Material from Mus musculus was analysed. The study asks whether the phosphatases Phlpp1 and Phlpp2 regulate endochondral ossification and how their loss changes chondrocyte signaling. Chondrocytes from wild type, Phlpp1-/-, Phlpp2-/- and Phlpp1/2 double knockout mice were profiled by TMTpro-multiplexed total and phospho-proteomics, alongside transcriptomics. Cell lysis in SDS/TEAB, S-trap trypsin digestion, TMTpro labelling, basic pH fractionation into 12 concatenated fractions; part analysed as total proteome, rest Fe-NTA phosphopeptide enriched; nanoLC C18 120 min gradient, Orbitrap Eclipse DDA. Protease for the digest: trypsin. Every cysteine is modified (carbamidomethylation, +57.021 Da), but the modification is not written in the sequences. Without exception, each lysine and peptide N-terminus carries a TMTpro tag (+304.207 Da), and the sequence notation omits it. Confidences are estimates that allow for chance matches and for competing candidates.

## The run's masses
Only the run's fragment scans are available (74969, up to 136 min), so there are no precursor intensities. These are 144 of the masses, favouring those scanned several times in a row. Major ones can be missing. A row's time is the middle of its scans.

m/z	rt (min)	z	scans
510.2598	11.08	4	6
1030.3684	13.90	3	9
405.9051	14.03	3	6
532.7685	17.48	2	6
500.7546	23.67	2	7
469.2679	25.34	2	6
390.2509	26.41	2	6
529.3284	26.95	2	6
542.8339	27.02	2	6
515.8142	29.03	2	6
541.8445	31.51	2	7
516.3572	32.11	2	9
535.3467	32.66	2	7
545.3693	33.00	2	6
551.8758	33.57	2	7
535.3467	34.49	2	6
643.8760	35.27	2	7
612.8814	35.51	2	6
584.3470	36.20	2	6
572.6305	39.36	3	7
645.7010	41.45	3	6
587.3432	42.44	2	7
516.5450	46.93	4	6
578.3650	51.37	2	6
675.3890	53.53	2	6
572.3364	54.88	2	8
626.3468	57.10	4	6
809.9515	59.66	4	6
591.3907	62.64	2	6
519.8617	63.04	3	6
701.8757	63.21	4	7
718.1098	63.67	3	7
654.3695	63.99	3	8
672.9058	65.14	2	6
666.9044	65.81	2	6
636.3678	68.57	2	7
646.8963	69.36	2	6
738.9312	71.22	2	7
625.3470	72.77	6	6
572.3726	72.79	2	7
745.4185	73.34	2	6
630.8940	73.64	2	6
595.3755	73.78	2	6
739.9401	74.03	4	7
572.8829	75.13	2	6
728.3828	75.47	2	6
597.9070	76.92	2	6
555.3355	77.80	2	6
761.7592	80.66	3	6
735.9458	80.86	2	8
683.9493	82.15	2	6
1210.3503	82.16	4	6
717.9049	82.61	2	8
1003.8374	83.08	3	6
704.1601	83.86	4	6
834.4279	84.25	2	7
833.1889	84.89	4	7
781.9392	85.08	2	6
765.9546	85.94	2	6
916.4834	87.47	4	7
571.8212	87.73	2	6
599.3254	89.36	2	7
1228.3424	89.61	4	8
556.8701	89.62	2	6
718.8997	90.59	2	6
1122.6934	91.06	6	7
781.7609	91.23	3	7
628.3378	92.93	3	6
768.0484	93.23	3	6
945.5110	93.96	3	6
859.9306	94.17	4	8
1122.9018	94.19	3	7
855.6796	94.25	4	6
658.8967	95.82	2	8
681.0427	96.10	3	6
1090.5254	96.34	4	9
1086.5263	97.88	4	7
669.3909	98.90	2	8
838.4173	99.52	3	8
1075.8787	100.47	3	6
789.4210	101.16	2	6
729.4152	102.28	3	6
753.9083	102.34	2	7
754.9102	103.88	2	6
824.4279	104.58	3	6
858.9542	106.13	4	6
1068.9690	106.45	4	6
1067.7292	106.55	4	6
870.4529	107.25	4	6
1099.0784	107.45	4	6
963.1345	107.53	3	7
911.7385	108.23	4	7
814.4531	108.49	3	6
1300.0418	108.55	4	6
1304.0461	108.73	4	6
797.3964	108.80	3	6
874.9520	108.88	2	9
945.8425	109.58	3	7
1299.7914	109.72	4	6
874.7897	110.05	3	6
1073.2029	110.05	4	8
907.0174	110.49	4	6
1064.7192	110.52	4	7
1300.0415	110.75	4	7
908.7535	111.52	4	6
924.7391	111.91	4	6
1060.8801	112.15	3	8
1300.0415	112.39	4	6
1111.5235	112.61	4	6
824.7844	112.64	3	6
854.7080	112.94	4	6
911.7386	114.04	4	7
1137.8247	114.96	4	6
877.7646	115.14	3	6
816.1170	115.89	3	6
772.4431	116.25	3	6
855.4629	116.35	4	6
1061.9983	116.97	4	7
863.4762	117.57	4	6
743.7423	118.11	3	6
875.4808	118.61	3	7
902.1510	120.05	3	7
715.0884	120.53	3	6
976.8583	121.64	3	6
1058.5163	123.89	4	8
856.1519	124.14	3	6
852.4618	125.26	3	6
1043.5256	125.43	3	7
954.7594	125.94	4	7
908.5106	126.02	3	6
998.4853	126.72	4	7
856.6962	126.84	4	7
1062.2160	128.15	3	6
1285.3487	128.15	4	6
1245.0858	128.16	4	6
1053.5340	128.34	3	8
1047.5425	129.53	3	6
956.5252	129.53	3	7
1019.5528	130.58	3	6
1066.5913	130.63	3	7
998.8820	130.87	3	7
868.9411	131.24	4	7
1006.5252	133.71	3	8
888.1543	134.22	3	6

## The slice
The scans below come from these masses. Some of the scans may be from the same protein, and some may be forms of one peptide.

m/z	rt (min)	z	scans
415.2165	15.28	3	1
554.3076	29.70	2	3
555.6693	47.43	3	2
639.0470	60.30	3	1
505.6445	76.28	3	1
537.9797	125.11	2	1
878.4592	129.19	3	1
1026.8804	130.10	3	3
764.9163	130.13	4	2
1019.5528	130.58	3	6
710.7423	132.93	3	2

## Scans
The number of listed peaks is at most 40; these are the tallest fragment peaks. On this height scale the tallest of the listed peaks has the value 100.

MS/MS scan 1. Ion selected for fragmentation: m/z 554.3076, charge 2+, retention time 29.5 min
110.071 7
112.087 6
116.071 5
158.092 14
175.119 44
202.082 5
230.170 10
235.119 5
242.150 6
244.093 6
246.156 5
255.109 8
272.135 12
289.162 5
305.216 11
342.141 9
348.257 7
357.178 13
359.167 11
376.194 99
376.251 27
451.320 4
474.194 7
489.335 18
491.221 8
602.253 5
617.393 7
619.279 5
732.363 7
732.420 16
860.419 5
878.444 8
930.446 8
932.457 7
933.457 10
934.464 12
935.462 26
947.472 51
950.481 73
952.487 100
Peak assignments: 175.119 -> y1 +R; 289.162 -> y2 +N; 376.194 -> y3 +S; 491.221 -> y4 +D; 619.279 -> y5 +Q; 732.363 -> y6 +L; 376.251 -> b1 +A; 489.335 -> b2 +L; 617.393 -> b3 +Q; 732.420 -> b4 +D; 158.092 -> y1-NH3; 272.135 -> y2-NH3; 359.167 -> y3-NH3; 474.194 -> y4-NH3; 602.253 -> y5-NH3; 348.257 -> a1; 202.082 -> internal SN; 242.150 -> internal LQ; 244.093 -> internal QD; 357.178 -> internal LQD; 112.087 -> Imm-R-NH3; 305.216 -> cleaved tag
Interpretation: ALQDSNR, probability 99%
Protein: Stalled ribosome sensor GCN1 (Gcn1, E9PVA8)

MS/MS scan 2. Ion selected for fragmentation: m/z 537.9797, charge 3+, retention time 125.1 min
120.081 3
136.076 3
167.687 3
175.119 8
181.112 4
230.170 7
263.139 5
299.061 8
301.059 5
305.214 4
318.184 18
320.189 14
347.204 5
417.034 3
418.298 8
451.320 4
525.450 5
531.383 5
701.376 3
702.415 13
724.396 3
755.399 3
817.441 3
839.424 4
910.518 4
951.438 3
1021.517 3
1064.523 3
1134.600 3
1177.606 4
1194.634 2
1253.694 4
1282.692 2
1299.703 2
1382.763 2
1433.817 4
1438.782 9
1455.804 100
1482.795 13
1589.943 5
Peak assignments: 175.119 -> y1 +R; 347.204 -> y3 +AT; 702.415 -> y6 +LLE; 839.424 -> y7 +D[Cation:Na]; 1194.634 -> y10 +IIE; 418.298 -> b1 +I; 531.383 -> b2 +I; 910.518 -> b5 +IED[Cation:Na]; 951.438 -> y8-NH3; 1064.523 -> y9-NH3; 1177.606 -> y10-NH3; 305.214 -> cleaved tag
Interpretation: IIIEDLLEATR and a sodium ion in place of a proton (+21.982 Da), position not fixed by the fragments, probability 90%
Protein: Stalled ribosome sensor GCN1 (Gcn1, E9PVA8)

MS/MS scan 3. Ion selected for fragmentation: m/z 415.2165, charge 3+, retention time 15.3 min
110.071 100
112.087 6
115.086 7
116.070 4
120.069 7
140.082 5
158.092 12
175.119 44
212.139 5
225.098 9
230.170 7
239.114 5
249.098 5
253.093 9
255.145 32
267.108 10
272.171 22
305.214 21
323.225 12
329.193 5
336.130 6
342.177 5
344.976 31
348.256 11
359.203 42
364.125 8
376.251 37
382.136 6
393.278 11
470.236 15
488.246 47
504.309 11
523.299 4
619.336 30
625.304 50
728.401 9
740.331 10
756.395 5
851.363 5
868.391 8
Peak assignments: 175.119 -> y1 +R; 272.171 -> y2 +P; 359.203 -> y3 +S; 488.246 -> y4 +E; 625.304 -> y5 +H; 740.331 -> y6 +D; 868.391 -> y7 +Q; 376.251 -> b1 +A; 504.309 -> b2 +Q; 619.336 -> b3 +D; 756.395 -> b4 +H; 158.092 -> y1-NH3; 255.145 -> y2-NH3; 342.177 -> y3-NH3; 470.236 -> y4-H2O; 851.363 -> y7-NH3; 348.256 -> a1; 728.401 -> a4; 225.098 -> internal DH-CO; 239.114 -> internal HE-CO; 249.098 -> internal HE-H2O; 253.093 -> internal DH; 267.108 -> internal HE; 364.125 -> internal DHE-H2O; 382.136 -> internal DHE; 110.071 -> Imm-H; 112.087 -> Imm-R-NH3; 305.214 -> cleaved tag
Interpretation: AQDHESPR, probability 99%
Protein: a variant or close relative of Sorbin and SH3 domain-containing protein 2 (Sorbs2, Q3UTJ2)

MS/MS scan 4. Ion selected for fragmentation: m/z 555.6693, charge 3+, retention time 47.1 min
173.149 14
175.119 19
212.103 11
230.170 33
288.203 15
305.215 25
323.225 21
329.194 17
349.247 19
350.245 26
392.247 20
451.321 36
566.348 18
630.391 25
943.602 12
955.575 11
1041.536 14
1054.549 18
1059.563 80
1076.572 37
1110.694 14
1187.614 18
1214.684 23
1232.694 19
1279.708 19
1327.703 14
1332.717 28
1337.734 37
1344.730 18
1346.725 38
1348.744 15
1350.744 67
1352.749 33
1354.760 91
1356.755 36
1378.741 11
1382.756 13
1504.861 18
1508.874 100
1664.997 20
Peak assignments: 451.321 -> y1 +K; 566.348 -> y2 +D; 392.247 -> b1 +S; 1214.684 -> b8; 630.391 -> b3-NH3; 1664.997 -> prec; 305.215 -> cleaved tag
Interpretation: SVRPNLQDK, probability 90%
Protein: Sorbin and SH3 domain-containing protein 2 (Sorbs2, Q3UTJ2)

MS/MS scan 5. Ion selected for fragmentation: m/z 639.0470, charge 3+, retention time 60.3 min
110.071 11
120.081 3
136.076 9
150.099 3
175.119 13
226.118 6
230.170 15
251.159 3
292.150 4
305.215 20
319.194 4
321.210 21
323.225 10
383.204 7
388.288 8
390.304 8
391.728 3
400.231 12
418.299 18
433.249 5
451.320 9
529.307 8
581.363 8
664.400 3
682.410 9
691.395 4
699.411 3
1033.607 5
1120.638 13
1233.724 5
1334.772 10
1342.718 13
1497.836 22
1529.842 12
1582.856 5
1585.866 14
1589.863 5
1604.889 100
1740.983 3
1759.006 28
Peak assignments: 175.119 -> y1 +R; 400.231 -> y3 +PQ; 1033.607 -> y6 +SNK; 1120.638 -> y7 +S; 1233.724 -> y8 +L; 1334.772 -> y9 +T; 1497.836 -> y10 +Y; 418.299 -> b1 +I; 581.363 -> b2 +Y; 682.410 -> b3 +T; 383.204 -> y3-NH3; 664.400 -> b3-H2O; 390.304 -> a1; 136.076 -> Imm-Y; 305.215 -> cleaved tag
Interpretation: IYTLSSNKPQR, probability 99%
Protein: Sorbin and SH3 domain-containing protein 2 (Sorbs2, Q3UTJ2)

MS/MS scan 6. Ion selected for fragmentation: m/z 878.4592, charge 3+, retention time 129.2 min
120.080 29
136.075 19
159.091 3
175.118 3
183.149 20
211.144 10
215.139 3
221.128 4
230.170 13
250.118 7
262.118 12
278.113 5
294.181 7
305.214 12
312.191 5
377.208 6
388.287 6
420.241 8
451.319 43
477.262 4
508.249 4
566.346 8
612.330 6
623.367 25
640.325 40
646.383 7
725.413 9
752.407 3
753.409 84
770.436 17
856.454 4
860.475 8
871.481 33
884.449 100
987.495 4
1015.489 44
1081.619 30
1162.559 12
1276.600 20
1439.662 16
Peak assignments: 451.319 -> y1 +K; 566.346 -> y2 +D; 623.367 -> y3 +G; 312.191 -> y3^2; 770.436 -> y4 +F; 871.481 -> y5 +T; 1081.619 -> y7 +PI; 420.241 -> b1 +D; 477.262 -> b2 +G; 640.325 -> b3 +Y; 753.409 -> b4 +I; 884.449 -> b5 +M; 1015.489 -> b6 +M; 1162.559 -> b7 +F; 1276.600 -> b8 +N; 1439.662 -> b9 +Y; 377.208 -> y4-NH3^2; 612.330 -> a3; 725.413 -> a4; 856.454 -> a5; 987.495 -> a6; 183.149 -> internal LP-CO; 211.144 -> internal LP; 215.139 -> internal IT; 250.118 -> internal NY-CO; 262.118 -> internal FN; 278.113 -> internal NY; 120.080 -> Imm-F; 136.075 -> Imm-Y; 305.214 -> cleaved tag
Interpretation: DGYIMMFNYLPITFGDK, probability 99%
Protein: Stalled ribosome sensor GCN1 (Gcn1, E9PVA8)

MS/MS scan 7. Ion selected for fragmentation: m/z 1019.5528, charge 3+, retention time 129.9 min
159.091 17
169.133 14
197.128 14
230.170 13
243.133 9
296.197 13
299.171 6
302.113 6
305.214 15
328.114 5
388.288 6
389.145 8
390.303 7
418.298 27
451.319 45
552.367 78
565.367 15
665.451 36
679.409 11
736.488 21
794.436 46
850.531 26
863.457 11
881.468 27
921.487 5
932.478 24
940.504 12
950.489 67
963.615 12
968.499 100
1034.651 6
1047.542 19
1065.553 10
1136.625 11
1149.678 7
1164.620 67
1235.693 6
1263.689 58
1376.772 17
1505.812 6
Peak assignments: 451.319 -> y1 +K; 552.367 -> y2 +T; 665.451 -> y3 +I; 736.488 -> y4 +A; 850.531 -> y5 +N; 963.615 -> y6 +L; 1034.651 -> y7 +A; 1149.678 -> y8 +D; 418.298 -> b1 +L; 565.367 -> b2 +F; 679.409 -> b3 +N; 794.436 -> b4 +D; 881.468 -> b5 +S; 968.499 -> b6 +S; 1065.553 -> b7 +P; 1164.620 -> b8 +V; 1263.689 -> b9 +V; 1376.772 -> b10 +L; 1505.812 -> b11 +E; 863.457 -> b5-H2O; 950.489 -> b6-H2O; 1047.542 -> b7-H2O; 390.303 -> a1; 940.504 -> a6; 1136.625 -> a8; 1235.693 -> a9; 169.133 -> internal PV-CO; 197.128 -> internal PV; 243.133 -> internal LE; 296.197 -> internal PVV; 299.171 -> internal ALN; 302.113 -> internal WD; 389.145 -> internal SWD; 159.091 -> Imm-W; 305.214 -> cleaved tag
Interpretation: LFNDSSPVVLEESWDALNAITK, probability 99%
Protein: Stalled ribosome sensor GCN1 (Gcn1, E9PVA8)

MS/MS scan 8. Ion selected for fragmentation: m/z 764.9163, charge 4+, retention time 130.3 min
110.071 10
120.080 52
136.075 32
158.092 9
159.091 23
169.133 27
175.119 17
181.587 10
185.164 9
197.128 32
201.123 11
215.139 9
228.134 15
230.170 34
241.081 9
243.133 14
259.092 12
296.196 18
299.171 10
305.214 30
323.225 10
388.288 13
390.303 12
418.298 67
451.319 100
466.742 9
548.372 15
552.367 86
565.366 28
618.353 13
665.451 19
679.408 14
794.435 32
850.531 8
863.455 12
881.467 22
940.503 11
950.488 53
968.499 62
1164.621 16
Same neutral mass as scan 7, at another charge and at about the same time. The peaks in common include scan 7's b4, b5, b6, b8, y1, y2, y3 and y5.
Peak assignments: 451.319 -> y1 +K; 552.367 -> y2 +T; 665.451 -> y3 +I; 850.531 -> y5 +NA; 418.298 -> b1 +L; 565.366 -> b2 +F; 679.408 -> b3 +N; 794.435 -> b4 +D; 881.467 -> b5 +S; 968.499 -> b6 +S; 1164.621 -> b8 +PV; 863.455 -> b5-H2O; 950.488 -> b6-H2O; 390.303 -> a1; 940.503 -> a6; 169.133 -> internal PV-CO; 197.128 -> internal PV; 215.139 -> internal IT; 228.134 -> internal LN; 241.081 -> internal EE-H2O; 243.133 -> internal LE; 259.092 -> internal EE; 296.196 -> internal PVV; 299.171 -> internal ALN; 120.080 -> Imm-F; 159.091 -> Imm-W; 305.214 -> cleaved tag
Interpretation: LFNDSSPVVLEESWDALNAITK, probability 99%
Protein: Stalled ribosome sensor GCN1 (Gcn1, E9PVA8)

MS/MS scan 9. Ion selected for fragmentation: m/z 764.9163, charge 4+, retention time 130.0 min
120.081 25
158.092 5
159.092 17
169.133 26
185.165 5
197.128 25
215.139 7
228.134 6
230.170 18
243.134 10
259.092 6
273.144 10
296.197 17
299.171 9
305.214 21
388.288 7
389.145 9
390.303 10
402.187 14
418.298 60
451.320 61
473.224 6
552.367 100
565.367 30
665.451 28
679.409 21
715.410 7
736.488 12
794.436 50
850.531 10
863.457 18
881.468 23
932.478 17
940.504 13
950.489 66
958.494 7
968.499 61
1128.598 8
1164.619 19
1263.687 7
The same precursor as scan 8 and at about the same time. The peaks in common include scan 8's b4, b5, b6, b8, y1, y2, y3 and y5.
Peak assignments: 451.320 -> y1 +K; 552.367 -> y2 +T; 665.451 -> y3 +I; 736.488 -> y4 +A; 850.531 -> y5 +N; 418.298 -> b1 +L; 565.367 -> b2 +F; 679.409 -> b3 +N; 794.436 -> b4 +D; 881.468 -> b5 +S; 968.499 -> b6 +S; 1164.619 -> b8 +PV; 1263.687 -> b9 +V; 863.457 -> b5-H2O; 950.489 -> b6-H2O; 390.303 -> a1; 940.504 -> a6; 169.133 -> internal PV-CO; 197.128 -> internal PV; 215.139 -> internal IT; 228.134 -> internal LN; 243.134 -> internal LE; 259.092 -> internal EE; 296.197 -> internal PVV; 299.171 -> internal ALN; 389.145 -> internal SWD; 120.081 -> Imm-F; 159.092 -> Imm-W; 305.214 -> cleaved tag
Interpretation: LFNDSSPVVLEESWDALNAITK, probability 99%
Protein: Stalled ribosome sensor GCN1 (Gcn1, E9PVA8)

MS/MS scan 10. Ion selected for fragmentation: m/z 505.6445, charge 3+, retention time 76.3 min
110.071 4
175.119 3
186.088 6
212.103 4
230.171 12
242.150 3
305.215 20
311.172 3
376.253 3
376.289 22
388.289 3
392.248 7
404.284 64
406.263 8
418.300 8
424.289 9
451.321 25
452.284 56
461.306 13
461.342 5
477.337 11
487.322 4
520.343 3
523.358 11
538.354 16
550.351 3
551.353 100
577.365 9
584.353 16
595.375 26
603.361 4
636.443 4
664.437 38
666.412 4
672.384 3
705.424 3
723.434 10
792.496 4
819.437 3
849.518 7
Peak assignments: 451.321 -> y1 +K; 538.354 -> y2 +S; 595.375 -> y3 +G; 666.412 -> y4 +A; 723.434 -> y5 +G; 452.284 -> b1 +F; 551.353 -> b2 +V; 664.437 -> b3 +I; 792.496 -> b4 +Q; 849.518 -> b5 +G; 520.343 -> y2-H2O; 577.365 -> y3-H2O; 705.424 -> y5-H2O; 424.289 -> a1; 523.358 -> a2; 636.443 -> a3; 186.088 -> internal QG; 242.150 -> internal IQ; 305.215 -> cleaved tag
Interpretation: FVIQGAGSK, probability 99%
Protein: Stalled ribosome sensor GCN1 (Gcn1, E9PVA8)

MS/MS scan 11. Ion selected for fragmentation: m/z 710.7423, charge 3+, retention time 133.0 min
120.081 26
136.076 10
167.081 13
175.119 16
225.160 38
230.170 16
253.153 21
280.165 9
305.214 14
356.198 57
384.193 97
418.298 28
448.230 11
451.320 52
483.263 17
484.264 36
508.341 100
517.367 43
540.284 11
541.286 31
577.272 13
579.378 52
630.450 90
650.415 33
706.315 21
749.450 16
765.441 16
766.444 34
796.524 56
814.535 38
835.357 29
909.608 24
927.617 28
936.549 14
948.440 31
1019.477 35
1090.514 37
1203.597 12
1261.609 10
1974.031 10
Peak assignments: 175.119 -> y1 +R; 448.230 -> y3 +SW; 577.272 -> y4 +E; 706.315 -> y5 +E; 835.357 -> y6 +E; 948.440 -> y7 +L; 1019.477 -> y8 +A; 1090.514 -> y9 +A; 1203.597 -> y10 +L; 418.298 -> b1 +L; 517.367 -> b2 +V; 630.450 -> b3 +L; 814.535 -> b5 +PS; 927.617 -> b6 +L; 796.524 -> b5-H2O; 909.608 -> b6-H2O; 305.214 -> cleaved tag
Interpretation: LVLPSLLAALEEESWR, probability 99%
Protein: Stalled ribosome sensor GCN1 (Gcn1, E9PVA8)

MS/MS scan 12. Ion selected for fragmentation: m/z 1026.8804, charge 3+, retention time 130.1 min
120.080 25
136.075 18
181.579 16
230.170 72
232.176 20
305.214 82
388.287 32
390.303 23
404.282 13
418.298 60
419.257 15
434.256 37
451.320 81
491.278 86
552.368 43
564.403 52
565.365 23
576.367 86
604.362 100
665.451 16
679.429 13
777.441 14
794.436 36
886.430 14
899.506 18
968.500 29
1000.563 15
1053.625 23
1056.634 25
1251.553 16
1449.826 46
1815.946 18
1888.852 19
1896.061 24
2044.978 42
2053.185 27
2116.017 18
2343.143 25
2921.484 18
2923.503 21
Relative to scan 7, the neutral mass is about 21.98 Da heavier. Recurring here: scan 7's b1, b2, b4, b6, y1, y2 and y3.
Peak assignments: 451.320 -> y1 +K; 552.368 -> y2 +T; 665.451 -> y3 +I; 1815.946 -> y13; 418.298 -> b1 +L; 565.365 -> b2 +F; 794.436 -> b4 +ND; 968.500 -> b6 +SS; 2044.978 -> b15; 2116.017 -> b16 +A; 2343.143 -> b18 +LN; 390.303 -> a1; 120.080 -> Imm-F; 305.214 -> cleaved tag
Interpretation: LFNDSSPVVLEESWDALNAITK plus a sodium ion in place of a proton (+21.982 Da), site not determined, probability 90%
Protein: Stalled ribosome sensor GCN1 (Gcn1, E9PVA8)

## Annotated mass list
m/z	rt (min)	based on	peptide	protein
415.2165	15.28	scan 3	AQDHESPR	a variant or close relative of Sorbs2
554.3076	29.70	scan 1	ALQDSNR	Gcn1
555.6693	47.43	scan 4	SVRPNLQDK	Sorbs2
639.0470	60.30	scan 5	IYTLSSNKPQR	Sorbs2
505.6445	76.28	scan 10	FVIQGAGSK	Gcn1
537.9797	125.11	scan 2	IIIEDLLEATR, carrying a sodium ion in place of a proton (+21.982 Da) at an undetermined site	Gcn1
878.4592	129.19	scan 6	DGYIMMFNYLPITFGDK	Gcn1
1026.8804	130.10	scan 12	LFNDSSPVVLEESWDALNAITK with a sodium ion in place of a proton (+21.982 Da) (unlocalised)	Gcn1
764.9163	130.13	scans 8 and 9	LFNDSSPVVLEESWDALNAITK	Gcn1
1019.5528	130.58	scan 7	LFNDSSPVVLEESWDALNAITK	Gcn1
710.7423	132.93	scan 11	LVLPSLLAALEEESWR	Gcn1

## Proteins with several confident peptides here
- Scans 1, 2, 6, 7, 8, 9, 10, 11 and 12: 6 peptides of Stalled ribosome sensor GCN1 (Gcn1, E9PVA8). These scans cover residues 1497-1512, 1754-1770, 2151-2161, 2200-2221, 2355-2361 and 2410-2418 of its 2671 residues.
- Scans 3, 4 and 5: 3 peptides of Sorbin and SH3 domain-containing protein 2 (Sorbs2, Q3UTJ2) or of its close relatives.